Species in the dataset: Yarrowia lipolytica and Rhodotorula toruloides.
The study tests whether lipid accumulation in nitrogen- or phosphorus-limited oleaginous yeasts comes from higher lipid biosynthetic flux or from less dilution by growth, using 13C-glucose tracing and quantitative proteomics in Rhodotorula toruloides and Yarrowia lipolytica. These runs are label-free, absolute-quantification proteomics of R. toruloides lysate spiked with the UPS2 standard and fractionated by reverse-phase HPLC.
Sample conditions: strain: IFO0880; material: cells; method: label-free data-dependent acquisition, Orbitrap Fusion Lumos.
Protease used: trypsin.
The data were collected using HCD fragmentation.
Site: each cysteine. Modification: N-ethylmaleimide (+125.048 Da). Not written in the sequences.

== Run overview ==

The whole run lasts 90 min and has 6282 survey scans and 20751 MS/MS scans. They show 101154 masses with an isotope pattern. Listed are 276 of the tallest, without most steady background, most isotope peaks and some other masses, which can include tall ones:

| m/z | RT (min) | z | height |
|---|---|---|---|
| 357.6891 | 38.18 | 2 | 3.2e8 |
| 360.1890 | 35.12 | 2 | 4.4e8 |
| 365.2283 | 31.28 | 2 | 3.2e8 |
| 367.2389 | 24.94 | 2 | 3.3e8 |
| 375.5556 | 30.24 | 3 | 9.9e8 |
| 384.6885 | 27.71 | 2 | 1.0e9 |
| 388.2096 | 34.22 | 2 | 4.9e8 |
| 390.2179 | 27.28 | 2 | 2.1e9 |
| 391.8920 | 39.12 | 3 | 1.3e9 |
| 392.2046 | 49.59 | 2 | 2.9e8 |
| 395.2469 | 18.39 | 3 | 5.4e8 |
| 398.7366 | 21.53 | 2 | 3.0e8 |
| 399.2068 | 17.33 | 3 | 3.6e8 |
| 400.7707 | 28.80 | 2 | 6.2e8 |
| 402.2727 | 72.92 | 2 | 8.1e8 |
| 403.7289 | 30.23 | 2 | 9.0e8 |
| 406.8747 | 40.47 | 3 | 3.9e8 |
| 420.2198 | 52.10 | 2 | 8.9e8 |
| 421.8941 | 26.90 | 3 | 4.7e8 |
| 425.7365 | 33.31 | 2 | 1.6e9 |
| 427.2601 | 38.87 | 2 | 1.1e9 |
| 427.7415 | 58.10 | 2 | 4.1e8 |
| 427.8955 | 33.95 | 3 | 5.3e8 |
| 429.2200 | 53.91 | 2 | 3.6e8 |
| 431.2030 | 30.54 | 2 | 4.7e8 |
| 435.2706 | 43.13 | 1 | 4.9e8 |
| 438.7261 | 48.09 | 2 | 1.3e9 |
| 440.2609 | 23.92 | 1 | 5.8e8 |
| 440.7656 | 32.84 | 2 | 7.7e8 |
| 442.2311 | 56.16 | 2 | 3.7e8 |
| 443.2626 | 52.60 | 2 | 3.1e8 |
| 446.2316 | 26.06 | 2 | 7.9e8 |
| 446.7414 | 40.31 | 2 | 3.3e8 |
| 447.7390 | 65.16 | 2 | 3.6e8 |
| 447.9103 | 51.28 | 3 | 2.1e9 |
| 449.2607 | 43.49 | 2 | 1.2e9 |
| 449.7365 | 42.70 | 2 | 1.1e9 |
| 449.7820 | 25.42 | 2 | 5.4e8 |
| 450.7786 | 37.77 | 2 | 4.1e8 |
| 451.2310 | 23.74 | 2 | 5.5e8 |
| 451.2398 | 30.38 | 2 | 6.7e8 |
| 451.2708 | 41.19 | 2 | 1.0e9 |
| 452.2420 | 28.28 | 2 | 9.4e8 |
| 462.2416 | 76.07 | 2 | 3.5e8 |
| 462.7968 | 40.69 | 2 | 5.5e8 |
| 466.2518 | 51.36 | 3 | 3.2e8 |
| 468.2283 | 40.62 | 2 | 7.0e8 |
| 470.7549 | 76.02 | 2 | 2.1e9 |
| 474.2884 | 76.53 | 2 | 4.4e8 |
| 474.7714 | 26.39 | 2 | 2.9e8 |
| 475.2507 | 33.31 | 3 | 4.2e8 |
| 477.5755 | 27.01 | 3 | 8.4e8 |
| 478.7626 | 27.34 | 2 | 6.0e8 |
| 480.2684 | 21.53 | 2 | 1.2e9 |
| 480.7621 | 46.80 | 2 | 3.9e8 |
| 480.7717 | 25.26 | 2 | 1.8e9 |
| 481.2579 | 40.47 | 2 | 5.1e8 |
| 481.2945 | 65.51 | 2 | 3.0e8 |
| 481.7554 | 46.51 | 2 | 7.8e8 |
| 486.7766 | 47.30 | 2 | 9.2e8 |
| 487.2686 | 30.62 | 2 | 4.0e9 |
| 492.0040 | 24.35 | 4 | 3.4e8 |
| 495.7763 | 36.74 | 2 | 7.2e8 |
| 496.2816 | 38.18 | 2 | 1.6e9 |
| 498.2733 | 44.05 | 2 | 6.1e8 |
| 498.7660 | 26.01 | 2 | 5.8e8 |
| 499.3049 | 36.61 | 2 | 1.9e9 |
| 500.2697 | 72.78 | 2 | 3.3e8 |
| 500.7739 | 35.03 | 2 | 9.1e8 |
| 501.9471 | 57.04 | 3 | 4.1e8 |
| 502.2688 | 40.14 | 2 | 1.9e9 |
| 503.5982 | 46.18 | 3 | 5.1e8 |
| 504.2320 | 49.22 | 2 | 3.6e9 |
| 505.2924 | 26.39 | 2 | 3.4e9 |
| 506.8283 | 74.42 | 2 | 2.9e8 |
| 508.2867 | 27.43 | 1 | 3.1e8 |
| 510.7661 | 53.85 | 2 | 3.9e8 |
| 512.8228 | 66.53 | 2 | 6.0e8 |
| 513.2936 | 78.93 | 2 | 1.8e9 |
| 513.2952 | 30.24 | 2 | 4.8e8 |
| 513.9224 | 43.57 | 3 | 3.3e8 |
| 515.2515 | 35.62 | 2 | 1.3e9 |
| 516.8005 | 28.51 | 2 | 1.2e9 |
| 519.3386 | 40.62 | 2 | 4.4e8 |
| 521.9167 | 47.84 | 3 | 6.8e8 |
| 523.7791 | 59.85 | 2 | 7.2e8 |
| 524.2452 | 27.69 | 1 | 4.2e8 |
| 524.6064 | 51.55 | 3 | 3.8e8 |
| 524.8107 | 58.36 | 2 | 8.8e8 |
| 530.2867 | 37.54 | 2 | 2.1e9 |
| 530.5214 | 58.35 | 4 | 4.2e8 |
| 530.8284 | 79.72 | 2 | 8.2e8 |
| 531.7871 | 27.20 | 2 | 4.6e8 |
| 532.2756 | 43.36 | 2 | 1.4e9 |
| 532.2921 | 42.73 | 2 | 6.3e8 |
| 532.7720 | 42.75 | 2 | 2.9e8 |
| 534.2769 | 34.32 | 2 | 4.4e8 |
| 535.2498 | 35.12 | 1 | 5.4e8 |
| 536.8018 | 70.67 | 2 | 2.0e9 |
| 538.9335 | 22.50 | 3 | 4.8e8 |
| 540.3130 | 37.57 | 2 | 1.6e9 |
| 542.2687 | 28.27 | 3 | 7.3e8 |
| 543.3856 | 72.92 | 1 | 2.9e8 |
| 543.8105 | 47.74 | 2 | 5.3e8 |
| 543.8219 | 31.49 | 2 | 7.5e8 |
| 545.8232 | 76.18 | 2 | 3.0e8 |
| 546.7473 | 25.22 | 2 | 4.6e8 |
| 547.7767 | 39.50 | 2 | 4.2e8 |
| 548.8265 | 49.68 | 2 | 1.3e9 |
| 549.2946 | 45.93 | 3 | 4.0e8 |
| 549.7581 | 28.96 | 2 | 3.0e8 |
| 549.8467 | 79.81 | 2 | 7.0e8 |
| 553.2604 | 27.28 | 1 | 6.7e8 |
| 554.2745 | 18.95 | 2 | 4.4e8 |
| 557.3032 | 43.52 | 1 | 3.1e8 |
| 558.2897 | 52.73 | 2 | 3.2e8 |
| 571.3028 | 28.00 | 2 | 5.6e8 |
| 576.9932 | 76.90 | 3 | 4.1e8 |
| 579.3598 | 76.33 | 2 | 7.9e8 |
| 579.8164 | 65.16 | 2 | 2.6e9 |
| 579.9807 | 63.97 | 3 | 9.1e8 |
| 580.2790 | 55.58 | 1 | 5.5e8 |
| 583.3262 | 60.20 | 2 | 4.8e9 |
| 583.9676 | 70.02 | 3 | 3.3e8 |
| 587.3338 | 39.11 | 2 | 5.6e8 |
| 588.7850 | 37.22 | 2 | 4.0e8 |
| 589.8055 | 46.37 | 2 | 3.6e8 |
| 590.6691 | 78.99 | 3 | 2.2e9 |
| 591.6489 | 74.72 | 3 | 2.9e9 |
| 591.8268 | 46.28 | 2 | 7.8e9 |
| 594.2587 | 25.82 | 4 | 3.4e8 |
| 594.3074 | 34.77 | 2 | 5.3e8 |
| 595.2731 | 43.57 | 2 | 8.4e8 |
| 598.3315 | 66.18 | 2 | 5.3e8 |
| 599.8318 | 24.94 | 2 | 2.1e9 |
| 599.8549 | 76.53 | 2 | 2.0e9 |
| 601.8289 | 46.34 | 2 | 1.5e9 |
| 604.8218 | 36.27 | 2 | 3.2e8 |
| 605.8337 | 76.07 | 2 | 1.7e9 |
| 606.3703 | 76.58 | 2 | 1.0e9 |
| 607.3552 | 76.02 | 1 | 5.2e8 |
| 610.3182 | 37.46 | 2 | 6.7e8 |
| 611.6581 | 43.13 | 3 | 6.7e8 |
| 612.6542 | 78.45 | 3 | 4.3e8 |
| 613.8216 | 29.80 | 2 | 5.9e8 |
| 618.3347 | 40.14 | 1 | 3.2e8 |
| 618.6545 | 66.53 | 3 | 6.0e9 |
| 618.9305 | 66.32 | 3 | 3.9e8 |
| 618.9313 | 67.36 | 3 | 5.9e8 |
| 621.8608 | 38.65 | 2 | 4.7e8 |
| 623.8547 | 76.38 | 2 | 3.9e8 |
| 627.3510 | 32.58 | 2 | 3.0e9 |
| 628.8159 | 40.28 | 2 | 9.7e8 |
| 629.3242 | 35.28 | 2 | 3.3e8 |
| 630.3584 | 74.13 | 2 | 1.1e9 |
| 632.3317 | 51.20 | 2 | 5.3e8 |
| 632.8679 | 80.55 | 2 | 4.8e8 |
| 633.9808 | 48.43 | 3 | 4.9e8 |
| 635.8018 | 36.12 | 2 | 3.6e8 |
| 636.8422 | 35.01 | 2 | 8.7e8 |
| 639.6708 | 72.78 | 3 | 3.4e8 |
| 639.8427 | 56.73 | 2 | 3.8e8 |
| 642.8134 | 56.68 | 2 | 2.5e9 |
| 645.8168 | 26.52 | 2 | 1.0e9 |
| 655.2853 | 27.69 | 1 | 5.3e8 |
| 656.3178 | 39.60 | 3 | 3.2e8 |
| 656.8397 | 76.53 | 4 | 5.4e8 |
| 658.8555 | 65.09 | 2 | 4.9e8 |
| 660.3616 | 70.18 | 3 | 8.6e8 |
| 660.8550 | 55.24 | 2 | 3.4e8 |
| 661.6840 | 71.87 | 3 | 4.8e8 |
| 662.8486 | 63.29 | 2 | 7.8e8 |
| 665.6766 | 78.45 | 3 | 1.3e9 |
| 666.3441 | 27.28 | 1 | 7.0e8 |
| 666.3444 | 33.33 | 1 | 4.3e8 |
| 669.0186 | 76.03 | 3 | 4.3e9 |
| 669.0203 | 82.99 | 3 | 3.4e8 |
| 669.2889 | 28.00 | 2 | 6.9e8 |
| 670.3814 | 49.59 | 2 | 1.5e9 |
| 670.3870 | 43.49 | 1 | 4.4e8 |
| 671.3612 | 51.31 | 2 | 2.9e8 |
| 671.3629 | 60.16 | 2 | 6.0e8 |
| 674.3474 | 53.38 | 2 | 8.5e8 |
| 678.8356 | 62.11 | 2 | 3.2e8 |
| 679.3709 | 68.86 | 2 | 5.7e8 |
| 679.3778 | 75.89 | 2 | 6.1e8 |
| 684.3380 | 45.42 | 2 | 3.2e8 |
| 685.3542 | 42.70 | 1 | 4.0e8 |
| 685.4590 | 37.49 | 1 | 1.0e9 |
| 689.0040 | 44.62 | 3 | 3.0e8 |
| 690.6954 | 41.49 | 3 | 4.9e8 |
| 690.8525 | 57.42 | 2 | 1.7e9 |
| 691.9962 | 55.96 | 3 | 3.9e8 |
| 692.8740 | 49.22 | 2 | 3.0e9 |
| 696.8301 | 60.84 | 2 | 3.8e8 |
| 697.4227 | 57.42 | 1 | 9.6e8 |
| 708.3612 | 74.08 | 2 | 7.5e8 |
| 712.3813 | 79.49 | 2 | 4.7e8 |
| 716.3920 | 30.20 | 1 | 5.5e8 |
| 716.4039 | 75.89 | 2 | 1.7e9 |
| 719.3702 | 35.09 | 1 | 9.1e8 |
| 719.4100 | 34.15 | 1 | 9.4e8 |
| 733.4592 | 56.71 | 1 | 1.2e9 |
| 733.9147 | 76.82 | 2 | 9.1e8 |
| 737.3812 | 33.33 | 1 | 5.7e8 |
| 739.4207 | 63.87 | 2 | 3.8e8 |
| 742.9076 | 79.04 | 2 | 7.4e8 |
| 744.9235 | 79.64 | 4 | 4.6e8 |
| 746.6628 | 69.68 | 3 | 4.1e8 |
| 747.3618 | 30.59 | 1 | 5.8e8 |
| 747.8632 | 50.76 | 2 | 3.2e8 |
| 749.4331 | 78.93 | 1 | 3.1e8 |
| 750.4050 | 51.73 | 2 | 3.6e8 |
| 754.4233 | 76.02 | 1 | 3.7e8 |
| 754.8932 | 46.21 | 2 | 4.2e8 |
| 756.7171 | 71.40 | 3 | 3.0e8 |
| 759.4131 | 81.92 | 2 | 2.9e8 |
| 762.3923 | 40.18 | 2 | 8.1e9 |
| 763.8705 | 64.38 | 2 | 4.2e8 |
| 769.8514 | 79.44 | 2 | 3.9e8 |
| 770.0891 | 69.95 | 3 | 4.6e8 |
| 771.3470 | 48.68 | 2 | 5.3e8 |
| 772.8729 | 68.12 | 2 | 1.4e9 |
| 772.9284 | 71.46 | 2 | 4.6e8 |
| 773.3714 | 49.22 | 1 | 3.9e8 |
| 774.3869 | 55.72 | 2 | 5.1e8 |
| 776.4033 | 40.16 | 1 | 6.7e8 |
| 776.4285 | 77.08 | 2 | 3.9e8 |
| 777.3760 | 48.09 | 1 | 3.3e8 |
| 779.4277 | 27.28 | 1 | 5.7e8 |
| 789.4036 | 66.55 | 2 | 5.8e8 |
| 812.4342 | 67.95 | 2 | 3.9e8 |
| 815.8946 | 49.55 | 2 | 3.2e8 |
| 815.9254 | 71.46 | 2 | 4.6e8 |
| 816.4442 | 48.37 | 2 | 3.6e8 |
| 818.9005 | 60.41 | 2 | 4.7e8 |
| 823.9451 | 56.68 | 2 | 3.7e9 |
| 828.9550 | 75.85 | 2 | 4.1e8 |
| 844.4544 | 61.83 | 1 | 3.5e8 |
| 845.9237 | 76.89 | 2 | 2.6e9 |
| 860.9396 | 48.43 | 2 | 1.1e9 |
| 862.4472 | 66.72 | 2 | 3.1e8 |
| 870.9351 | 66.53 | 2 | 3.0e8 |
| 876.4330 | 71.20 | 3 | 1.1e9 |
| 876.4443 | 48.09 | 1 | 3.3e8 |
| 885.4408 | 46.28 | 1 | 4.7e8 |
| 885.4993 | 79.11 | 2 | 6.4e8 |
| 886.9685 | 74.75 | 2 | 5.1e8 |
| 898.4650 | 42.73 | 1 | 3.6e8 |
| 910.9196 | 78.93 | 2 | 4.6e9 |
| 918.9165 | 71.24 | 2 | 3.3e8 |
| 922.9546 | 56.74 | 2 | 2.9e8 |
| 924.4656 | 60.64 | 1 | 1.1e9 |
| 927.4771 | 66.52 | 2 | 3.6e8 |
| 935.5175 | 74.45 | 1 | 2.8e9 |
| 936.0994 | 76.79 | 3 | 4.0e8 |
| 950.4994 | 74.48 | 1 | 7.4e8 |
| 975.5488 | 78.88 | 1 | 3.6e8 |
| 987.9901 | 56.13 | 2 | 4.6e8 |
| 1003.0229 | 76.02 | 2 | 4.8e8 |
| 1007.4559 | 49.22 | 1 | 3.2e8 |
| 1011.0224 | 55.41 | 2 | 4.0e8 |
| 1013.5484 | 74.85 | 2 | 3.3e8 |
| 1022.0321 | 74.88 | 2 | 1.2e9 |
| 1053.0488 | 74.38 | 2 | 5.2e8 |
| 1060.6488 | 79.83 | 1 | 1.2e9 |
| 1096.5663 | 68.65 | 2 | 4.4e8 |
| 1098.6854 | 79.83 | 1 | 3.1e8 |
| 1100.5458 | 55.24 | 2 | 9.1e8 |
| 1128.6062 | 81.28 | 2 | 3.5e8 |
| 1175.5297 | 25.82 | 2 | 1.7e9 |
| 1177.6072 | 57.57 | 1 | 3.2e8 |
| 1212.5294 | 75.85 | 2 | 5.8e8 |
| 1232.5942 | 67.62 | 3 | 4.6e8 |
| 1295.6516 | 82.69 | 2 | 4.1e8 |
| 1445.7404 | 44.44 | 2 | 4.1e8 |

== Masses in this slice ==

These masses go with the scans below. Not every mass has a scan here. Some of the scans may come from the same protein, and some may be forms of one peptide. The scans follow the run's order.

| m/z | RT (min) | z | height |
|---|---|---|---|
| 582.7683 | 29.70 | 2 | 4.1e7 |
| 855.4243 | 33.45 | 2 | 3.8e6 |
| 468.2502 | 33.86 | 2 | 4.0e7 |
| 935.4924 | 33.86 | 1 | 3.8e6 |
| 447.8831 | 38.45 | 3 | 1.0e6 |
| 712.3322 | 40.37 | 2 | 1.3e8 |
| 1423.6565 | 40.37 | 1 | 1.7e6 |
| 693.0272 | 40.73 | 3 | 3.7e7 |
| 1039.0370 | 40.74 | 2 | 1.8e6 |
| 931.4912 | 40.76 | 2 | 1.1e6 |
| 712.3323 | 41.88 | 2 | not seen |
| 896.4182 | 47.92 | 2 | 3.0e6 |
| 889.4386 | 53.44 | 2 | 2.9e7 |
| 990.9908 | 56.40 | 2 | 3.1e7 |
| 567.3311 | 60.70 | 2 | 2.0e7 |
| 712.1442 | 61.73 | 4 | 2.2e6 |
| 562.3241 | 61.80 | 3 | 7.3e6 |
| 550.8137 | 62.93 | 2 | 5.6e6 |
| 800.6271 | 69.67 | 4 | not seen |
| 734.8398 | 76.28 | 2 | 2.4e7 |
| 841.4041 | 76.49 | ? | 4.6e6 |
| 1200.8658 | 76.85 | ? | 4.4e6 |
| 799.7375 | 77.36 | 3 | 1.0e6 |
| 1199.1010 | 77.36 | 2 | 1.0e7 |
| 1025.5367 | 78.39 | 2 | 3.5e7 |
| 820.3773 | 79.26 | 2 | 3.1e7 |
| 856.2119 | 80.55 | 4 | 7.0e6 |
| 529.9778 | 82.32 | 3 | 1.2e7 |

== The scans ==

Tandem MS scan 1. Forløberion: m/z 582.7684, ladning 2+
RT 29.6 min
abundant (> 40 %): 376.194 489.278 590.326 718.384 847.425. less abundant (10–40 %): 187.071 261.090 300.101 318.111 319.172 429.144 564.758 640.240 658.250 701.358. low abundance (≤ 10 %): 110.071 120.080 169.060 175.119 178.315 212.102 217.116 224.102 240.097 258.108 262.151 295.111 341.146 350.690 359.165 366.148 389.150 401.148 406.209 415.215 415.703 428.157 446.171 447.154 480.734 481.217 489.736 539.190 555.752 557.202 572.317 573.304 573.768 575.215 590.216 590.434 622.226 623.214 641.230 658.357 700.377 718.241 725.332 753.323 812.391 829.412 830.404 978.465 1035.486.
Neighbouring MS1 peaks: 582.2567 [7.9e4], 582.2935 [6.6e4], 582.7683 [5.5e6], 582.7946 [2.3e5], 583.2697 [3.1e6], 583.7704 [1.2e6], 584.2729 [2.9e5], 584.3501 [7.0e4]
Ion assignments: 175.119 = y1 +R | 262.151 = y2 +S | 319.172 = y3 +G | 376.194 = y4 +G | 489.278 = y5 +L | 590.326 = y6 +T | 718.384 = y7 +Q | 847.425 = y8 +E | 978.465 = y9 +M | 489.736 = y9++ | 1035.486 = y10 +G | 187.071 = b2 +EG | 318.111 = b3 +M | 447.154 = b4 +E | 575.215 = b5 +Q | 359.165 = y4-NH3 | 572.317 = y6-H2O | 573.304 = y6-NH3 | 700.377 = y7-H2O | 701.358 = y7-NH3 | 350.690 = y7-H2O++ | 829.412 = y8-H2O | 830.404 = y8-NH3 | 415.215 = y8-H2O++ | 415.703 = y8-NH3++ | 480.734 = y9-H2O++ | 169.060 = b2-H2O | 300.101 = b3-H2O | 429.144 = b4-H2O | 557.202 = b5-H2O | 658.250 = b6-H2O | 573.768 = precursor-H2O++ | 240.097 = internal EQ-H2O | 258.108 = internal EQ | 261.090 = internal ME | 389.150 = internal MEQ | 446.171 = internal GMEQ
Ranked matches: {"EGMEQTLGGSR": "99%"}
From: Complexed with Cdc5 protein Cwf19 (FGENESH: predicted gene_15.24, A0A0K3CQB7)

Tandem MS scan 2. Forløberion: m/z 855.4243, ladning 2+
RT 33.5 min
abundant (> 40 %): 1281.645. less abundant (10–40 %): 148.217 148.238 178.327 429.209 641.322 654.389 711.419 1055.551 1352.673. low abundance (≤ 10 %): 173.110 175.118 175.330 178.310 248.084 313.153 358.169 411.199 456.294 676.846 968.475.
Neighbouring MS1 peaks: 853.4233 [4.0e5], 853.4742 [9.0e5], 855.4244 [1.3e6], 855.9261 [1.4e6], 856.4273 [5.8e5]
Ion assignments: 175.118 = y1 +R | 456.294 = y4 +PLA | 654.389 = y6 +PT | 711.419 = y7 +G | 1055.551 = y10 +SQE | 1281.645 = y12 +PE | 641.322 = y12++ | 1352.673 = y13 +A | 676.846 = y13++ | 358.169 = b4 | 429.209 = b5 +A | 411.199 = b5-H2O
Ranked matches: {"ATGQAPESQEGPTPLAR": "90%"}
From: BY PROTMAP: gi|342319082|gb|EGU11033.1| Proteophosphoglycan ppg4 [Rhodotorula glutinis ATCC 204091] (FGENESH: predicted gene_3.171, A0A0K3C829)

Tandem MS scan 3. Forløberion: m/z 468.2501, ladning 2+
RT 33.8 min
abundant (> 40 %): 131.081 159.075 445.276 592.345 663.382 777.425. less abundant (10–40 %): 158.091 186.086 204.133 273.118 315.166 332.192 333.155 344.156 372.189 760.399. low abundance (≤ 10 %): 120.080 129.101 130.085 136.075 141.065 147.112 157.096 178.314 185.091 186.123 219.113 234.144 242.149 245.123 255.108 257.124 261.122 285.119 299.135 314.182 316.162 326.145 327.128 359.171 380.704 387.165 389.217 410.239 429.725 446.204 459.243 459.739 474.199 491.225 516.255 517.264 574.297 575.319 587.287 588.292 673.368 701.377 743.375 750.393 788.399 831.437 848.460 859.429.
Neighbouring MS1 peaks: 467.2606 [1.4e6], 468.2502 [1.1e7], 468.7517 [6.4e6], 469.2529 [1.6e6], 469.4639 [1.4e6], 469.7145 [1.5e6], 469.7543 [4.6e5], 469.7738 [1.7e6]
Ion assignments: 147.112 = y1 +K | 204.133 = y2 +G | 332.192 = y3 +Q | 445.276 = y4 +L | 592.345 = y5 +F | 663.382 = y6 +A | 777.425 = y7 +N | 389.217 = y7++ | 848.460 = y8 +A | 159.075 = b2 +SA | 273.118 = b3 +N | 344.156 = b4 +A | 491.225 = b5 +F | 129.101 = y1-H2O | 130.085 = y1-NH3 | 186.123 = y2-H2O | 314.182 = y3-H2O | 315.166 = y3-NH3 | 575.319 = y5-NH3 | 760.399 = y7-NH3 | 380.704 = y7-NH3++ | 831.437 = y8-NH3 | 141.065 = b2-H2O | 255.108 = b3-H2O | 326.145 = b4-H2O | 327.128 = b4-NH3 | 474.199 = b5-NH3 | 587.287 = b6-NH3 | 131.081 = a2 | 245.123 = a3 | 316.162 = a4 | 459.243 = precursor-H2O++ | 459.739 = precursor-NH3++ | 158.091 = internal AN-CO | 186.086 = internal AN | 219.113 = internal AF | 242.149 = internal LQ | 257.124 = internal ANA | 333.155 = internal NAF | 120.080 = F immonium
Ranked matches: {"SANAFLQGK": "99%"}
From: Dolichyl-diphosphooligosaccharide--protein glycosyltransferase subunit STT3 (Rt10032_c03g1559, A0A511KB34)

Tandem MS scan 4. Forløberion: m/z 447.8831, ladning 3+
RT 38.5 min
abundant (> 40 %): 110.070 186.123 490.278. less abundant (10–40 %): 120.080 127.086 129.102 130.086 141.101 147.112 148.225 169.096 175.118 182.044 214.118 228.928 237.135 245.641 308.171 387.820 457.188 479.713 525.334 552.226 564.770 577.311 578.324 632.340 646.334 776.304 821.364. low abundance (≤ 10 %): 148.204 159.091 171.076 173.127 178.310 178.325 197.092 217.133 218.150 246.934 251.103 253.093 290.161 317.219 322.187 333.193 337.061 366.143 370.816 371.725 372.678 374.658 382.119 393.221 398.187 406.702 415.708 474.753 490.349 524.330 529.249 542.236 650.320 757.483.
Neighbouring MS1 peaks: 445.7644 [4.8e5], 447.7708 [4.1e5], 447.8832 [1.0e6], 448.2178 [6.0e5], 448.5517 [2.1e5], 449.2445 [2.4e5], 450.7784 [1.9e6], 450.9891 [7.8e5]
Ion assignments: none
Ranked matches: no reliable match

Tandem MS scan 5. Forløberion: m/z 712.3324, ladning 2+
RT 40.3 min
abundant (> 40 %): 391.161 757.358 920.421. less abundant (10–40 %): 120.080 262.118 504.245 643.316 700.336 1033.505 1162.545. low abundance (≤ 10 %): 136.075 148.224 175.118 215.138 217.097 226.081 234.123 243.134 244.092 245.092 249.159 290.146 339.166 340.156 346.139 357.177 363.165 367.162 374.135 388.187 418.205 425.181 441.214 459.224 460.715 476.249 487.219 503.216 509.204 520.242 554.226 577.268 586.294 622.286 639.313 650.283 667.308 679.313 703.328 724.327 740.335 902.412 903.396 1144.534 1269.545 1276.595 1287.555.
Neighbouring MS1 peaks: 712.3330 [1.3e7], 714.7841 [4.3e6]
Ion assignments: 175.118 = y1 +R | 290.146 = y2 +D | 418.205 = y3 +Q | 586.294 = y5 +PA | 643.316 = y6 +G | 700.336 = y7 +G | 757.358 = y8 +G | 920.421 = y9 +Y | 460.715 = y9++ | 1033.505 = y10 +L | 1162.545 = y11 +E | 1276.595 = y12 +N | 262.118 = b2 +FN | 391.161 = b3 +E | 504.245 = b4 +L | 667.308 = b5 +Y | 724.327 = b6 +G | 740.335 = y8-NH3 | 902.412 = y9-H2O | 903.396 = y9-NH3 | 1144.534 = y11-H2O | 245.092 = b2-NH3 | 374.135 = b3-NH3 | 487.219 = b4-NH3 | 650.283 = b5-NH3 | 234.123 = a2 | 363.165 = a3 | 476.249 = a4 | 639.313 = a5 | 703.328 = precursor-H2O++ | 215.138 = internal EL-CO | 226.081 = internal NE-H2O | 243.134 = internal EL | 244.092 = internal NE | 339.166 = internal NEL-H2O | 357.177 = internal NEL | 520.242 = internal NELY | 120.080 = F immonium | 136.075 = Y immonium
Ranked matches: {"FNELYGGGPAQDR": "99%"}
From: Dolichyl-diphosphooligosaccharide--protein glycosyltransferase subunit STT3 (Rt10032_c03g1559, A0A511KB34)

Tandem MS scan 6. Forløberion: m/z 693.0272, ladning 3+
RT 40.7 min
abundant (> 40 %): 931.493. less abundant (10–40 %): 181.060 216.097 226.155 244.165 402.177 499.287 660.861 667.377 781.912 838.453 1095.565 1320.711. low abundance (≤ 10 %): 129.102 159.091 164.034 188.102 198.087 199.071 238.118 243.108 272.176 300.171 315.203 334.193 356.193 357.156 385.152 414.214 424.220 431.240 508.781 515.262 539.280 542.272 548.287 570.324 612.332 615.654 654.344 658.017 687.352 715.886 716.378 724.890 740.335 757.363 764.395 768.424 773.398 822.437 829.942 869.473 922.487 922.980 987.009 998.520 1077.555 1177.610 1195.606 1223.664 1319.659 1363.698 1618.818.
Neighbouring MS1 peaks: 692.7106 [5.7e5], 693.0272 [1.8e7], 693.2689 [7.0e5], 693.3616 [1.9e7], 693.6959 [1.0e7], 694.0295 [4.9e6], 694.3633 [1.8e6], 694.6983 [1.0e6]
Ion assignments: 244.165 = y2 +PK | 315.203 = y3 +A | 499.287 = y5 +PS | 570.324 = y6 +A | 667.377 = y7 +P | 334.193 = y7++ | 768.424 = y8 +T | 869.473 = y9 +T | 998.520 = y10 +E | 1095.565 = y11 +P | 548.287 = y11++ | 1223.664 = y12 +K | 612.332 = y12++ | 1320.711 = y13 +P | 660.861 = y13++ | 724.890 = y14++ +Q | 781.912 = y15++ +N | 838.453 = y16++ +I | 931.493 = y17++ +W | 216.097 = b2 +SQ | 402.177 = b3 +W | 515.262 = b4 +I | 757.363 = b6 +NQ | 129.102 = y1-H2O | 226.155 = y2-H2O | 1077.555 = y11-H2O | 539.280 = y11-H2O++ | 715.886 = y14-H2O++ | 716.378 = y14-NH3++ | 773.398 = y15-NH3++ | 829.942 = y16-NH3++ | 922.487 = y17-H2O++ | 922.980 = y17-NH3++ | 987.009 = y18-NH3++ | 198.087 = b2-H2O | 199.071 = b2-NH3 | 385.152 = b3-NH3 | 740.335 = b6-NH3 | 188.102 = a2 | 687.352 = precursor-NH3+++ | 243.108 = internal NQ | 272.176 = internal WI-CO | 300.171 = internal WI | 356.193 = internal INQ | 414.214 = internal WIN | 424.220 = internal PAPSA | 542.272 = internal QWIN | 654.344 = internal PKPETT | 159.091 = W immonium
Ranked matches: {"SQWINQPKPETTPAPSAPK": "99%"}
From: THO complex subunit 2 (FGENESH: predicted gene_6.356, A0A0K3CF41)

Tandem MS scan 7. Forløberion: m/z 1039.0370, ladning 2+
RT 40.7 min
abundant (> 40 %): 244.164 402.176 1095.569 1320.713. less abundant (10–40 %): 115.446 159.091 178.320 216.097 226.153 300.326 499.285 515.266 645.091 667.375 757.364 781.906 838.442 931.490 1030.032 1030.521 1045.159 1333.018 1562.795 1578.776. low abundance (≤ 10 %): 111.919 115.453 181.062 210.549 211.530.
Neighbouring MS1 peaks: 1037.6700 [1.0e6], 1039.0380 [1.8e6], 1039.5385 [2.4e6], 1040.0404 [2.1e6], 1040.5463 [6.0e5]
Same neutral mass as scan 6, in a different charge state and at about the same time. The peaks in common include scan 6's b6, y2, y5, y7, y11, y13, y15++ and y17++.
Ion assignments: 244.164 = y2 +PK | 499.285 = y5 +PSA | 667.375 = y7 +PA | 1095.569 = y11 | 1320.713 = y13 +PK | 1562.795 = y15 +NQ | 781.906 = y15++ | 931.490 = y17++ +WI | 216.097 = b2 +SQ | 402.176 = b3 +W | 515.266 = b4 +I | 757.364 = b6 +NQ | 1578.776 = b14 | 226.153 = y2-H2O | 1030.032 = precursor-H2O++ | 1030.521 = precursor-NH3++ | 159.091 = W immonium
Ranked matches: {"SQWINQPKPETTPAPSAPK": "99%"}
From: THO complex subunit 2 (FGENESH: predicted gene_6.356, A0A0K3CF41)

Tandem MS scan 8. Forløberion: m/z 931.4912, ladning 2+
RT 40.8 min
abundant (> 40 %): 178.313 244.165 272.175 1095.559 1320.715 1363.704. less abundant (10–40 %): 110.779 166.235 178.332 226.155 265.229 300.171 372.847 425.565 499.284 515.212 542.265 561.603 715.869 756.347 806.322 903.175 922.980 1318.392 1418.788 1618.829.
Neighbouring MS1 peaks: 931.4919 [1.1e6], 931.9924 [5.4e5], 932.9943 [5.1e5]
Relative to scan 7, this peptide measures about 215.09 Da lighter. Recurring here: that scan's y2, y5, y11 and y13. Moved by the same mass: scan 7's b4 to 300.171 (b2 here), b6 to 542.265 (b4 here), b14 to 1363.704 (b12 here).
Ion assignments: 244.165 = y2 +PK | 499.284 = y5 +PSA | 1095.559 = y11 | 1320.715 = y13 +PK | 300.171 = b2 +WI | 542.265 = b4 +NQ | 1363.704 = b12 | 1618.829 = b15 +PSA | 226.155 = y2-H2O | 272.175 = a2 | 922.980 = precursor-NH3++
Ranked matches: {"WINQPKPETTPAPSAPK": "90%"}
From: THO complex subunit 2 (FGENESH: predicted gene_6.356, A0A0K3CF41)

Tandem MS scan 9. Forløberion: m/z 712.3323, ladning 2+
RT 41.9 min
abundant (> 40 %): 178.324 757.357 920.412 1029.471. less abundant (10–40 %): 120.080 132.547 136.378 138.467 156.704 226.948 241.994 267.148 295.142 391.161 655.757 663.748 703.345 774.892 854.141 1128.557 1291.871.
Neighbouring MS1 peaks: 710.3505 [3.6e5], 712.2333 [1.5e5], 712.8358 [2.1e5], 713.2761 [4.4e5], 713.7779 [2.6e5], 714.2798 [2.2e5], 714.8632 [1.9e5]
Same precursor as scan 5, but 2 min later. The peaks in common include scan 5's b3, y8 and y9.
Ion assignments: 757.357 = y8 | 920.412 = y9 +Y | 391.161 = b3 +FNE | 120.080 = F immonium
Ranked matches: {"FNELYGGGPAQDR": "90%"}
From: Dolichyl-diphosphooligosaccharide--protein glycosyltransferase subunit STT3 (Rt10032_c03g1559, A0A511KB34)

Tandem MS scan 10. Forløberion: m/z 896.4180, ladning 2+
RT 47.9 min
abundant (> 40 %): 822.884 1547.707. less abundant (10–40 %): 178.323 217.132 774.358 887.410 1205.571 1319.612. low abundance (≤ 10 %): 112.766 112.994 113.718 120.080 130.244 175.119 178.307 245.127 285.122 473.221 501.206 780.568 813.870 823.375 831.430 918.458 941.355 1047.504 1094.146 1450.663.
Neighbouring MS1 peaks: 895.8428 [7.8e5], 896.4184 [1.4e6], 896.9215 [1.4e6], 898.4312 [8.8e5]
Ion assignments: 175.119 = y1 +R | 831.430 = y7 | 918.458 = y8 +S | 1047.504 = y9 +E | 1205.571 = y11 +GT | 1319.612 = y12 +N | 1450.663 = y13 +M | 1547.707 = y14 +P | 774.358 = y14++ | 822.884 = y15++ +P | 245.127 = b2 +FP | 473.221 = b4 +PM | 217.132 = a2 | 887.410 = precursor-H2O++ | 120.080 = F immonium
Ranked matches: {"FPPMNGTESSEQLAQR": "99%"}
From: Cell polarity protein, Tea1 (FGENESH: predicted gene_5.529, A0A0K3CDX1)

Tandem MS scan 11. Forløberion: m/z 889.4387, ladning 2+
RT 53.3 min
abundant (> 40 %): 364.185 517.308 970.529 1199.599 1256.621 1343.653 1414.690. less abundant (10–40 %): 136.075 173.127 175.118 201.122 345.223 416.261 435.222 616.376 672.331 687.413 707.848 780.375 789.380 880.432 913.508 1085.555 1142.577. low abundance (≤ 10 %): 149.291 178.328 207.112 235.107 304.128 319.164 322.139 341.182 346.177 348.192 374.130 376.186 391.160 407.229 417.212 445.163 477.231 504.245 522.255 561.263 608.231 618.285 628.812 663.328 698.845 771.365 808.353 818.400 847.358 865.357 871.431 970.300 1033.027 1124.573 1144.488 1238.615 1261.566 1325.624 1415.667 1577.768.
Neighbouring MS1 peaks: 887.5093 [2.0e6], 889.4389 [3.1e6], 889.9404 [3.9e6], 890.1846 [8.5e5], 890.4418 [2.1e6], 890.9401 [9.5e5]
Ion assignments: 175.118 = y1 +R | 345.223 = y3 +GI | 416.261 = y4 +A | 517.308 = y5 +T | 616.376 = y6 +V | 687.413 = y7 +A | 913.508 = y9 +PE | 970.529 = y10 +G | 1085.555 = y11 +D | 1142.577 = y12 +G | 1199.599 = y13 +G | 1256.621 = y14 +G | 628.812 = y14++ | 1343.653 = y15 +S | 672.331 = y15++ | 1414.690 = y16 +A | 707.848 = y16++ | 789.380 = y17++ +Y | 201.122 = b2 +SL | 364.185 = b3 +Y | 435.222 = b4 +A | 522.255 = b5 +S | 808.353 = b9 | 1261.566 = b14 | 1124.573 = y12-H2O | 1238.615 = y14-H2O | 663.328 = y15-H2O++ | 698.845 = y16-H2O++ | 780.375 = y17-H2O++ | 346.177 = b3-H2O | 417.212 = b4-H2O | 504.245 = b5-H2O | 561.263 = b6-H2O | 618.285 = b7-H2O | 847.358 = b10-H2O | 1144.488 = b13-H2O | 173.127 = a2 | 407.229 = a4 | 880.432 = precursor-H2O++ | 207.112 = internal YA-CO | 235.107 = internal YA | 304.128 = internal YAS-H2O | 322.139 = internal YAS | 348.192 = internal LYA | 136.075 = Y immonium
Ranked matches: {"SLYASGGGDGPEAVTAGIR": "99%"}
From: Mitochondrial Rho GTPase 1 (Rt10032_c13g5181, A0A511KNR1)

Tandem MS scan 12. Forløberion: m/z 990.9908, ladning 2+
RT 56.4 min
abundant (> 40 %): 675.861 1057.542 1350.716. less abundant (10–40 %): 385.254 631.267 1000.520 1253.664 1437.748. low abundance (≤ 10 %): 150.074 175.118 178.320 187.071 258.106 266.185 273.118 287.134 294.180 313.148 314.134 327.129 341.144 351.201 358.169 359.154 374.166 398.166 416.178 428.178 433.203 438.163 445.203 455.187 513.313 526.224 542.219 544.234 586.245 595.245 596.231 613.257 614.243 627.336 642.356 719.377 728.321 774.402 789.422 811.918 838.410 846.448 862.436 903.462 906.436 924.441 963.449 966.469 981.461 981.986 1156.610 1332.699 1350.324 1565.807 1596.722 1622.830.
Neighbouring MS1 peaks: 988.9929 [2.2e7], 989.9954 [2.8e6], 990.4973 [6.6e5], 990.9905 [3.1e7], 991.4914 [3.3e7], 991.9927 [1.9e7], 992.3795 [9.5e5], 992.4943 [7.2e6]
Ion assignments: 175.118 = y1 +R | 385.254 = y3 +PL | 513.313 = y4 +Q | 642.356 = y5 +E | 789.422 = y6 +F | 846.448 = y7 +G | 903.462 = y8 +G | 1000.520 = y9 +P | 1057.542 = y10 +G | 1156.610 = y11 +V | 1253.664 = y12 +P | 627.336 = y12++ | 1350.716 = y13 +P | 675.861 = y13++ | 1437.748 = y14 +S | 719.377 = y14++ | 1565.807 = y15 +Q | 1622.830 = y16 +G | 811.918 = y16++ | 862.436 = y17++ +T | 187.071 = b2 +AD | 258.106 = b3 +A | 359.154 = b4 +T | 416.178 = b5 +G | 544.234 = b6 +Q | 631.267 = b7 +S | 728.321 = b8 +P | 924.441 = b10 +PV | 981.461 = b11 +G | 1596.722 = b17 | 1332.699 = y13-H2O | 774.402 = y15-H2O++ | 341.144 = b4-H2O | 398.166 = b5-H2O | 526.224 = b6-H2O | 613.257 = b7-H2O | 614.243 = b7-NH3 | 906.436 = b10-H2O | 963.449 = b11-H2O | 981.986 = precursor-H2O++ | 273.118 = internal GQS | 287.134 = internal TGQ | 294.180 = internal PPV | 313.148 = internal QSP | 351.201 = internal PPVG | 358.169 = internal ATGQ | 374.166 = internal TGQS
Ranked matches: {"ADATGQSPPVGPGGFEQPLR": "99%"}
From: Cell polarity protein, Tea1 (FGENESH: predicted gene_5.529, A0A0K3CDX1)

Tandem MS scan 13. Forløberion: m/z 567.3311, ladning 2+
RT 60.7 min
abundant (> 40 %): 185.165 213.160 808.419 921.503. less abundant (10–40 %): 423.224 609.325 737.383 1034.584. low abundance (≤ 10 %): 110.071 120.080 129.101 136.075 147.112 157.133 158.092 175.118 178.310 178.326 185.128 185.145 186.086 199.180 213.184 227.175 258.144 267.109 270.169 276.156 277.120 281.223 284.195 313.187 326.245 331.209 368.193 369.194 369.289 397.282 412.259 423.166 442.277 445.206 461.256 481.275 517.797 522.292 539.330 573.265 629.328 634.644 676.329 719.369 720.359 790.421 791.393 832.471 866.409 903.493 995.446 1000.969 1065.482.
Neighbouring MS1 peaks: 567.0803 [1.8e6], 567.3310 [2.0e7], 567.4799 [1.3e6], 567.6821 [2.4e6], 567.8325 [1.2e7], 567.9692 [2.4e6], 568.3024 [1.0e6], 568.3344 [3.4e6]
Ion assignments: 147.112 = y1 +K | 276.156 = y2 +E | 423.224 = y3 +F | 522.292 = y4 +V | 609.325 = y5 +S | 737.383 = y6 +Q | 369.194 = y6++ | 808.419 = y7 +A | 921.503 = y8 +I | 461.256 = y8++ | 1034.584 = y9 +L | 517.797 = y9++ | 213.160 = b2 +VL | 326.245 = b3 +I | 397.282 = b4 +A | 129.101 = y1-H2O | 258.144 = y2-H2O | 719.369 = y6-H2O | 720.359 = y6-NH3 | 791.393 = y7-NH3 | 903.493 = y8-H2O | 185.165 = a2 | 369.289 = a4 | 157.133 = internal IA-CO | 185.128 = internal IA | 199.180 = internal LI-CO | 227.175 = internal LI | 277.120 = internal FE | 313.187 = internal IAQ | 120.080 = F immonium
Ranked matches: {"VLIAQSVFEK": "99%"}
From: Uncharacterized protein (FGENESH: predicted gene_11.57, A0A0K3CMK6)

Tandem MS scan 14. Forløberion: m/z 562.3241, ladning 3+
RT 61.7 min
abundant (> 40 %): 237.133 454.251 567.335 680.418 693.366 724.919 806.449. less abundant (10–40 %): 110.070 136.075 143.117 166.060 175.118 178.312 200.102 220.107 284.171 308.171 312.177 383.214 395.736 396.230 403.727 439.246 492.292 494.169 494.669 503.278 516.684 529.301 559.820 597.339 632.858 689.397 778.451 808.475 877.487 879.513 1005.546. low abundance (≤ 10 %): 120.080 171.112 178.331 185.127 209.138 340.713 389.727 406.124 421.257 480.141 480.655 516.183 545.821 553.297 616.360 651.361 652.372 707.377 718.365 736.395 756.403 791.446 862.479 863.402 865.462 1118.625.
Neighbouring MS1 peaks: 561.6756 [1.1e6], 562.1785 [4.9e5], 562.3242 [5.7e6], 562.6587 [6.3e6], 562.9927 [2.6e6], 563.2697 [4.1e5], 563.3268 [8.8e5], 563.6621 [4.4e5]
Ion assignments: 175.118 = y1 +R | 312.177 = y2 +H | 383.214 = y3 +A | 454.251 = y4 +A | 567.335 = y5 +L | 284.171 = y5++ | 680.418 = y6 +L | 340.713 = y6++ | 808.475 = y7 +Q | 879.513 = y8 +A | 597.339 = y12++ | 632.858 = y13++ +A | 689.397 = y14++ +L | 724.919 = y15++ +A | 529.301 = y16+++ +H | 237.133 = b2 +VH | 308.171 = b3 +A | 421.257 = b4 +L | 492.292 = b5 +A | 693.366 = b8 +SGG | 806.449 = b9 +L | 403.727 = b9++ | 877.487 = b10 +A | 439.246 = b10++ | 1005.546 = b11 +Q | 503.278 = b11++ | 1118.625 = b12 +L | 559.820 = b12++ | 616.360 = b13++ +L | 791.446 = y7-NH3 | 396.230 = y7-NH3++ | 862.479 = y8-NH3 | 209.138 = a2 | 778.451 = a9 | 143.117 = internal GL-CO | 171.112 = internal GL | 185.127 = internal AL | 200.102 = internal AQ | 110.070 = H immonium
Ranked matches: {"VHALASGGLAQLLAAHR": "99%"}
From: Cell polarity protein, Tea1 (FGENESH: predicted gene_5.529, A0A0K3CDX1)

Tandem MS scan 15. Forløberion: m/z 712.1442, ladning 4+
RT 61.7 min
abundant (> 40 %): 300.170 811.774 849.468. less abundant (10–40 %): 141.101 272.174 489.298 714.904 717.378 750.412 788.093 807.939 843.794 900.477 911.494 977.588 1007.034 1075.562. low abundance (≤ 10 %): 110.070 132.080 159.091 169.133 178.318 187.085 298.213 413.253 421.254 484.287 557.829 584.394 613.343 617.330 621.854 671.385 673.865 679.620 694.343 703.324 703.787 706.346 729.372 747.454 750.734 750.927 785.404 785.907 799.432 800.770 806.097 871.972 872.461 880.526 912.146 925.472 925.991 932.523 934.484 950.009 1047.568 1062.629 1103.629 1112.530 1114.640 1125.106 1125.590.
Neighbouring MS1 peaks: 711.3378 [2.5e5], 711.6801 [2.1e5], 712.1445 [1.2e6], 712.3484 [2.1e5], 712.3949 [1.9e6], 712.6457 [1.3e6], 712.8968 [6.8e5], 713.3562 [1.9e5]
Ion assignments: 584.394 = y5 | 880.526 = y8 +PQA | 977.588 = y9 +P | 489.298 = y9++ | 1114.640 = y10 +H | 557.829 = y10++ | 621.854 = y11++ +Q | 671.385 = y12++ +V | 714.904 = y13++ +S | 807.939 = y15++ +DA | 871.972 = y16++ +Q | 900.477 = y17++ +G | 950.009 = y18++ +V | 1007.034 = y19++ +N | 1075.562 = y20++ +H | 717.378 = y20+++ | 1125.106 = y21++ +V | 788.093 = y22+++ +L | 811.774 = y23+++ +A | 849.468 = y24+++ +I | 911.494 = y25+++ +W | 300.170 = b2 +IW | 413.253 = b3 +I | 484.287 = b4 +A | 1103.629 = b10 | 673.865 = b12++ +QD | 613.343 = y11-NH3++ | 799.432 = y15-NH3++ | 925.991 = b17-H2O++ | 272.174 = a2 | 298.213 = internal IAL | 421.254 = internal ALVH | 110.070 = H immonium | 159.091 = W immonium
Ranked matches: {"IWIALVHNVGQDASVQHPPQAPALRK": "99%"}
From: Uncharacterized protein (FGENESH: predicted gene_11.57, A0A0K3CMK6)

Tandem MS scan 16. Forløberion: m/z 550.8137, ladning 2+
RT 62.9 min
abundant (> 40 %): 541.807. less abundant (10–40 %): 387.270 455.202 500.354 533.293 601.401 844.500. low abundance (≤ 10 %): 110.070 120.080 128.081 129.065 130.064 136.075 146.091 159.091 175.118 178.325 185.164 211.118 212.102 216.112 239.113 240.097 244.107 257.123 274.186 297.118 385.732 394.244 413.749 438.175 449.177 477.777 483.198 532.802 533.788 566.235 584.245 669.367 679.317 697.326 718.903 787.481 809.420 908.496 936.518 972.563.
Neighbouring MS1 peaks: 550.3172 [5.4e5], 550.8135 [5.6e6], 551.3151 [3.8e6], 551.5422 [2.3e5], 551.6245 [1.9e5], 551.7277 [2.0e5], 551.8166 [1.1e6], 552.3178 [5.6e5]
Ion assignments: 175.118 = y1 +R | 274.186 = y2 +V | 387.270 = y3 +L | 500.354 = y4 +I | 601.401 = y5 +T | 787.481 = y6 +W | 394.244 = y6++ | 844.500 = y7 +G | 972.563 = y8 +Q | 257.123 = b2 +QQ | 385.732 = y6-NH3++ | 413.749 = y7-H2O++ | 477.777 = y8-H2O++ | 239.113 = b2-H2O | 240.097 = b2-NH3 | 297.118 = b3-NH3 | 483.198 = b4-NH3 | 584.245 = b5-NH3 | 697.326 = b6-NH3 | 809.420 = b7-H2O | 908.496 = b8-H2O | 541.807 = precursor-H2O++ | 216.112 = internal GW-CO | 244.107 = internal GW | 159.091 = W immonium
Ranked matches: {"QQGWTILVR": "99%"}
From: BY PROTMAP: gi|647396754|emb|CDR39251.1| RHTO0S04e03246g1_1 [Rhodosporidium toruloides] (FGENESH: predicted gene_9.224, A0A0K3CK11)

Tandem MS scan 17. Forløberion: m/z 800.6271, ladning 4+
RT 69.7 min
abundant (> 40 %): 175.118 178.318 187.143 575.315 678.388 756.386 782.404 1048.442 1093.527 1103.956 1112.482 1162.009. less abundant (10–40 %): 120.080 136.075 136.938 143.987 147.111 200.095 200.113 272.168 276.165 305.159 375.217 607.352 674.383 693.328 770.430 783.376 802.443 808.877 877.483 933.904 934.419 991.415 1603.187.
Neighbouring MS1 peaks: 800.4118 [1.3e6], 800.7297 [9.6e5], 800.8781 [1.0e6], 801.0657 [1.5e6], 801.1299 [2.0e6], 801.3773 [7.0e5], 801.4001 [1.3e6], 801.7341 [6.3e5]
Ion assignments: none
Ranked matches: no confident match

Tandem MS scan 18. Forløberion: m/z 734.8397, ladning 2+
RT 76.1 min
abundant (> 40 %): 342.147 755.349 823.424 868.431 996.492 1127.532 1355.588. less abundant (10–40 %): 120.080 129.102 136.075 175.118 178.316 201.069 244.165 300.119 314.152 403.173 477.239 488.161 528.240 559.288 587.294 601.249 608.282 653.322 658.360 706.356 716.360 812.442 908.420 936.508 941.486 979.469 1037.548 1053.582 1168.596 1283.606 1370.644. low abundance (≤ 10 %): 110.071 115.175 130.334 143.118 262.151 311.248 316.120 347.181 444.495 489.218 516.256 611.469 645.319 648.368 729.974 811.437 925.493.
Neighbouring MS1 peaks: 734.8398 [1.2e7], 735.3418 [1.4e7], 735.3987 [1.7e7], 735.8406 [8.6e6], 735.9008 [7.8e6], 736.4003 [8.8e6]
Ion assignments: 175.118 = y1 +R | 262.151 = y2 +S | 477.239 = y4 +NT | 608.282 = y5 +M | 755.349 = y6 +F | 868.431 = y7 +L | 996.492 = y8 +Q | 1127.532 = y9 +M | 1355.588 = y10 +C | 342.147 = b2 +IC | 601.249 = b4 +MQ | 979.469 = y8-NH3 | 314.152 = a2 | 488.161 = internal CMQ | 120.080 = F immonium
Ranked matches: {"ICMQLFMNTSR": "99%"}
From: Uncharacterized protein (FGENESH: predicted gene_3.598, A0A0K3CGL4)

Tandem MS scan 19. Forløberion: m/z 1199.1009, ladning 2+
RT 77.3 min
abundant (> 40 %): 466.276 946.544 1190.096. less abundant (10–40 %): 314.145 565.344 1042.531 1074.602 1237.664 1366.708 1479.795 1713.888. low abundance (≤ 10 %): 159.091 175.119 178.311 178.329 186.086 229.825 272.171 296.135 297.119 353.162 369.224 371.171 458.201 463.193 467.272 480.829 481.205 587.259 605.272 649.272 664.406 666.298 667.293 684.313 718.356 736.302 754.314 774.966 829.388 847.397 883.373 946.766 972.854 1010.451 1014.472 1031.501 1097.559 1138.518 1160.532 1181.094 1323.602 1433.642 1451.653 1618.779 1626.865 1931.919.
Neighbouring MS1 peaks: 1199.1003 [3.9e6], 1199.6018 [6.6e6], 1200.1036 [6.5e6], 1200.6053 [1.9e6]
Ion assignments: 175.119 = y1 +R | 272.171 = y2 +P | 369.224 = y3 +P | 466.276 = y4 +P | 565.344 = y5 +V | 664.406 = y6 +V | 946.544 = y9 +PGQ | 1074.602 = y10 +Q | 1237.664 = y11 +Y | 1366.708 = y12 +E | 1479.795 = y13 +I | 1626.865 = y14 +F | 1713.888 = y15 +S | 1042.531 = y18++ +PSW | 186.086 = b2 +QG | 314.145 = b3 +Q | 684.313 = b6 +PSW | 1031.501 = b9 +SFI | 1160.532 = b10 +E | 1323.602 = b11 +Y | 1451.653 = b12 +Q | 1931.919 = b17 | 1097.559 = y19-H2O++ | 296.135 = b3-H2O | 297.119 = b3-NH3 | 481.205 = b5-NH3 | 666.298 = b6-H2O | 754.314 = b7-NH3 | 1014.472 = b9-NH3 | 1433.642 = b12-H2O | 1190.096 = precursor-H2O++ | 353.162 = internal PSW-H2O | 371.171 = internal PSW | 458.201 = internal PSWS | 605.272 = internal PSWSF | 718.356 = internal PSWSFI | 159.091 = W immonium
Ranked matches: {"QGQPSWSFIEYQPGQVVPPPR": "99%"}
From: Cell polarity protein, Tea1 (FGENESH: predicted gene_5.529, A0A0K3CDX1)

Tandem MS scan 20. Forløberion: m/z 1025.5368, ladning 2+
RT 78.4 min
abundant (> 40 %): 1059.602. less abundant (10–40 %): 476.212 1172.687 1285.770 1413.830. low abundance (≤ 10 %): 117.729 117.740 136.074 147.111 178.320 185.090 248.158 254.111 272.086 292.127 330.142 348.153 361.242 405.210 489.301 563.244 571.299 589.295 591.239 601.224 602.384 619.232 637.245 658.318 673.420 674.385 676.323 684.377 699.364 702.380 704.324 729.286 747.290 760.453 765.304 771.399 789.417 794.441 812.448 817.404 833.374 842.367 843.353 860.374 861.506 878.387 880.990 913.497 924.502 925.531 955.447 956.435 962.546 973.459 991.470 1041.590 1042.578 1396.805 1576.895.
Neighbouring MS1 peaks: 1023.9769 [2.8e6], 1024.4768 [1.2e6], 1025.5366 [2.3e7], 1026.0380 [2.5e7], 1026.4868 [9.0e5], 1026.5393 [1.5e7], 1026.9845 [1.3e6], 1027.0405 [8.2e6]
Ion assignments: 147.111 = y1 +K | 248.158 = y2 +T | 361.242 = y3 +I | 489.301 = y4 +Q | 602.384 = y5 +L | 673.420 = y6 +A | 760.453 = y7 +S | 861.506 = y8 +T | 962.546 = y9 +T | 1059.602 = y10 +P | 1172.687 = y11 +L | 1285.770 = y12 +L | 1413.830 = y13 +Q | 1576.895 = y14 +Y | 880.990 = y16++ +PS | 924.502 = y17++ +S | 637.245 = b6 | 765.304 = b7 +Q | 878.387 = b8 +L | 991.470 = b9 +L | 1041.590 = y10-H2O | 1042.578 = y10-NH3 | 1396.805 = y13-NH3 | 272.086 = b3-H2O | 619.232 = b6-H2O | 747.290 = b7-H2O | 860.374 = b8-H2O | 973.459 = b9-H2O | 185.090 = internal SP | 292.127 = internal YQ | 330.142 = internal PSY-H2O | 348.153 = internal PSY | 405.210 = internal YQL | 476.212 = internal PSYQ | 589.295 = internal PSYQL | 702.380 = internal PSYQLL | 136.074 = Y immonium
Ranked matches: {"DSSPSYQLLPTTSALQITK": "99%"}
From: a variant or close relative of Mitochondrial Rho GTPase 1 (Rt10032_c13g5181, A0A511KNR1)

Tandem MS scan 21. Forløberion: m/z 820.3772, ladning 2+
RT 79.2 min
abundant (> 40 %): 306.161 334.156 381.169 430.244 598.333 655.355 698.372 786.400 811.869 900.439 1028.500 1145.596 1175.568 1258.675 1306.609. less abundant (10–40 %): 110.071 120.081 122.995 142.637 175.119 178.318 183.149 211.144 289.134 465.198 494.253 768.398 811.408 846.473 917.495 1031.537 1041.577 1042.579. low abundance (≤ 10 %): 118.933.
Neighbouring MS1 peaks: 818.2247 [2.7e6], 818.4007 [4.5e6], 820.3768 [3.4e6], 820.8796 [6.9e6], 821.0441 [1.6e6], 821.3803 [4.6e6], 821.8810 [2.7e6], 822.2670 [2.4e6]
Ion assignments: 175.119 = y1 +R | 430.244 = y4 +PTG | 598.333 = y6 +PA | 655.355 = y7 +G | 786.400 = y8 +M | 900.439 = y9 +N | 1028.500 = y10 +Q | 1175.568 = y11 +F | 1306.609 = y12 +M | 334.156 = b2 +WF | 465.198 = b3 +M | 306.161 = a2 | 811.869 = precursor-NH3++ | 120.081 = F immonium
Ranked matches: {"WFMFQNMGPAPTGR": "99%"}
From: Cell polarity protein, Tea1 (FGENESH: predicted gene_5.529, A0A0K3CDX1)

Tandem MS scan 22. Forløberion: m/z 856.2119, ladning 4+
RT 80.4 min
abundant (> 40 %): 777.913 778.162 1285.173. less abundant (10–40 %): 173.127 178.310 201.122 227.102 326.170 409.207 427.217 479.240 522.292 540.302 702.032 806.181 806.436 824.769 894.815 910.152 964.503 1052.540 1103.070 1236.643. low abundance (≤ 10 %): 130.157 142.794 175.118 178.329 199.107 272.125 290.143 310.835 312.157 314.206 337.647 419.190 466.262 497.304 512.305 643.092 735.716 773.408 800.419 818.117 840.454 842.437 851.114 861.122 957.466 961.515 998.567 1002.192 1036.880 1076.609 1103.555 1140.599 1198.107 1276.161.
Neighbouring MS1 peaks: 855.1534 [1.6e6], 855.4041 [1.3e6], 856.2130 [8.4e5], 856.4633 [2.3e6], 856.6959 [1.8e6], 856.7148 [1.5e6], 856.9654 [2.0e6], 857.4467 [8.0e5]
Ion assignments: 175.118 = y1 +R | 290.143 = y2 +D | 419.190 = y3 +E | 957.466 = y8 | 479.240 = y8++ | 800.419 = y14++ | 1052.540 = y19++ | 702.032 = y19+++ | 1103.070 = y20++ +T | 735.716 = y20+++ | 1236.643 = y23++ +PAV | 824.769 = y23+++ | 1285.173 = y24++ +P | 894.815 = y25+++ +I | 961.515 = y27+++ +VT | 1036.880 = y29+++ +PE | 777.913 = y29++++ | 806.181 = y30++++ +L | 201.122 = b2 +TV | 314.206 = b3 +L | 540.302 = b5 +PE | 1276.161 = y24-H2O++ | 522.292 = b5-H2O | 173.127 = a2 | 512.305 = a5 | 199.107 = internal TP | 227.102 = internal PE | 326.170 = internal PEV | 427.217 = internal PEVT | 466.262 = internal PPAVT | 778.162 = y29++++ isotope | 806.436 = y30++++ isotope
Ranked matches: {"TVLPEVTIPPAVTPGHNVTTVIIDTSPRPEDR": "90%"}
From: Mitochondrial Rho GTPase 1 (Rt10032_c13g5181, A0A511KNR1)

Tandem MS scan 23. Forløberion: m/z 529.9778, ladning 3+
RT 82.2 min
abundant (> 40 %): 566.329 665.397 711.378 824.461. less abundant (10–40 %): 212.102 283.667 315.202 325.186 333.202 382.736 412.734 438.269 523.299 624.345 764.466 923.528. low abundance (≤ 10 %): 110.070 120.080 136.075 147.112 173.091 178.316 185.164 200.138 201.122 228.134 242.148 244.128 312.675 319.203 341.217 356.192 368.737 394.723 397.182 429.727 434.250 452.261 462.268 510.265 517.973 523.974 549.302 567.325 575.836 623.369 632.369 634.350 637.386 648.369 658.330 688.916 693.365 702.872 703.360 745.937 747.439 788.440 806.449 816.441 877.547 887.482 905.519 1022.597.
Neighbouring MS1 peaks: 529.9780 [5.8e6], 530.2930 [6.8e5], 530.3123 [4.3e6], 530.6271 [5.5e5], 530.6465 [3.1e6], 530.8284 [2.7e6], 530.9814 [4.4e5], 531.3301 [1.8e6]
Ion assignments: 147.112 = y1 +K | 315.202 = y3 +PA | 452.261 = y4 +H | 523.299 = y5 +A | 624.345 = y6 +T | 312.675 = y6++ | 711.378 = y7 +S | 356.192 = y7++ | 824.461 = y8 +L | 412.734 = y8++ | 923.528 = y9 +V | 462.268 = y9++ | 1022.597 = y10 +V | 575.836 = y11++ +Q | 632.369 = y12++ +I | 688.916 = y13++ +I | 745.937 = y14++ +N | 212.102 = b2 +PN | 325.186 = b3 +I | 438.269 = b4 +I | 566.329 = b5 +Q | 665.397 = b6 +V | 764.466 = b7 +V | 877.547 = b8 +L | 200.138 = y2-H2O | 201.122 = y2-NH3 | 434.250 = y4-H2O | 693.365 = y7-H2O | 806.449 = y8-H2O | 905.519 = y9-H2O | 623.369 = y12-H2O++ | 549.302 = b5-NH3 | 648.369 = b6-NH3 | 747.439 = b7-NH3 | 523.974 = precursor-H2O+++ | 173.091 = internal TA | 228.134 = internal NI | 242.148 = internal IQ | 341.217 = internal NII | 397.182 = internal STAH | 110.070 = H immonium
Ranked matches: {"PNIIQVVLSTAHPAK": "99%"}
From: threonine synthase (RHTO0S_09e07316g, A0A061BCG8)

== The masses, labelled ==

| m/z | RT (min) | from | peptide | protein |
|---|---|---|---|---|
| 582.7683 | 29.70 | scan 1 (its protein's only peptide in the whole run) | EGMEQTLGGSR | Complexed with Cdc5 protein Cwf19 (A0A0K3CQB7) (rests on one peptide) |
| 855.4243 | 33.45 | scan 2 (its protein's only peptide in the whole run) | ATGQAPESQEGPTPLAR | BY PROTMAP: gi|342319082|gb|EGU11033.1| Proteophosphoglycan ppg4 [Rhodotorula glutinis ATCC 204091] (A0A0K3C829) (rests on one peptide) |
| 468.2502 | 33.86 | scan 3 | SANAFLQGK | Dolichyl-diphosphooligosaccharide--protein glycosyltransferase subunit STT3 (A0A511KB34) |
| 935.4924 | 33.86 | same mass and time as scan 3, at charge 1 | SANAFLQGK | Dolichyl-diphosphooligosaccharide--protein glycosyltransferase subunit STT3 (A0A511KB34) |
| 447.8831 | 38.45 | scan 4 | unknown | - |
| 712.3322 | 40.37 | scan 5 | FNELYGGGPAQDR | Dolichyl-diphosphooligosaccharide--protein glycosyltransferase subunit STT3 (A0A511KB34) |
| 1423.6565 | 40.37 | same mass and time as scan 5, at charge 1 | FNELYGGGPAQDR | Dolichyl-diphosphooligosaccharide--protein glycosyltransferase subunit STT3 (A0A511KB34) |
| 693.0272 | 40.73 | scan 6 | SQWINQPKPETTPAPSAPK | THO complex subunit 2 (A0A0K3CF41) |
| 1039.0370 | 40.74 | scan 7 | SQWINQPKPETTPAPSAPK | THO complex subunit 2 (A0A0K3CF41) |
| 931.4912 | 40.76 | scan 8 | WINQPKPETTPAPSAPK | THO complex subunit 2 (A0A0K3CF41) |
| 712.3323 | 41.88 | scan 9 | FNELYGGGPAQDR | Dolichyl-diphosphooligosaccharide--protein glycosyltransferase subunit STT3 (A0A511KB34) |
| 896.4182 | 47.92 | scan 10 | FPPMNGTESSEQLAQR | Cell polarity protein, Tea1 (A0A0K3CDX1) |
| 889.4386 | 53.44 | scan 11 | SLYASGGGDGPEAVTAGIR | Mitochondrial Rho GTPase 1 (A0A511KNR1) |
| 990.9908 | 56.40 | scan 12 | ADATGQSPPVGPGGFEQPLR | Cell polarity protein, Tea1 (A0A0K3CDX1) |
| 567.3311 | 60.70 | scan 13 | VLIAQSVFEK | Uncharacterized protein (A0A0K3CMK6) |
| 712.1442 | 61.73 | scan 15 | IWIALVHNVGQDASVQHPPQAPALRK | Uncharacterized protein (A0A0K3CMK6) |
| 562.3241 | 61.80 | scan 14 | VHALASGGLAQLLAAHR | Cell polarity protein, Tea1 (A0A0K3CDX1) |
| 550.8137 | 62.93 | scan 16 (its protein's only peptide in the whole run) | QQGWTILVR | BY PROTMAP: gi|647396754|emb|CDR39251.1| RHTO0S04e03246g1_1 [Rhodosporidium toruloides] (A0A0K3CK11) (rests on one peptide) |
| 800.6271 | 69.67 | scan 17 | unknown | - |
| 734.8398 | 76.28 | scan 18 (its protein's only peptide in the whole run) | ICMQLFMNTSR | Uncharacterized protein (A0A0K3CGL4) (rests on one peptide) |
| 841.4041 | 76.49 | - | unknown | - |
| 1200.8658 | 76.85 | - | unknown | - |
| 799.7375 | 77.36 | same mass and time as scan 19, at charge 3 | QGQPSWSFIEYQPGQVVPPPR | Cell polarity protein, Tea1 (A0A0K3CDX1) |
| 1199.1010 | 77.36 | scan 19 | QGQPSWSFIEYQPGQVVPPPR | Cell polarity protein, Tea1 (A0A0K3CDX1) |
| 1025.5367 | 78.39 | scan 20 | DSSPSYQLLPTTSALQITK | a variant or close relative of Mitochondrial Rho GTPase 1 (A0A511KNR1) |
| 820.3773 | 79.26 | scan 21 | WFMFQNMGPAPTGR | Cell polarity protein, Tea1 (A0A0K3CDX1) |
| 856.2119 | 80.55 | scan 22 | TVLPEVTIPPAVTPGHNVTTVIIDTSPRPEDR | Mitochondrial Rho GTPase 1 (A0A511KNR1) |
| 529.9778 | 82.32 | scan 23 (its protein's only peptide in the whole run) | PNIIQVVLSTAHPAK | threonine synthase (A0A061BCG8) (rests on one peptide) |

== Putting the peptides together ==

- Scans 3, 5 and 9: 2 peptides of Dolichyl-diphosphooligosaccharide--protein glycosyltransferase subunit STT3 (Rt10032_c03g1559, A0A511KB34). These scans cover residues 710-722 and 766-774 of its 795 residues.
- Scans 6, 7 and 8: 2 peptides of THO complex subunit 2 (FGENESH: predicted gene_6.356, A0A0K3CF41). These scans cover residues 1437-1455 of its 1998 residues.
- Scans 10, 12, 14, 19 and 21: 5 peptides of Cell polarity protein, Tea1 (FGENESH: predicted gene_5.529, A0A0K3CDX1). These scans cover residues 19-38, 322-342, 430-443, 1048-1064 and 1203-1218 of its 1533 residues.
- Scans 11, 20 and 22: 3 peptides of Mitochondrial Rho GTPase 1 (Rt10032_c13g5181, A0A511KNR1) or of its close relatives.
- Scans 13 and 15: 2 peptides of Uncharacterized protein (FGENESH: predicted gene_11.57, A0A0K3CMK6). These scans cover residues 28-37 and 71-96 of its 177 residues.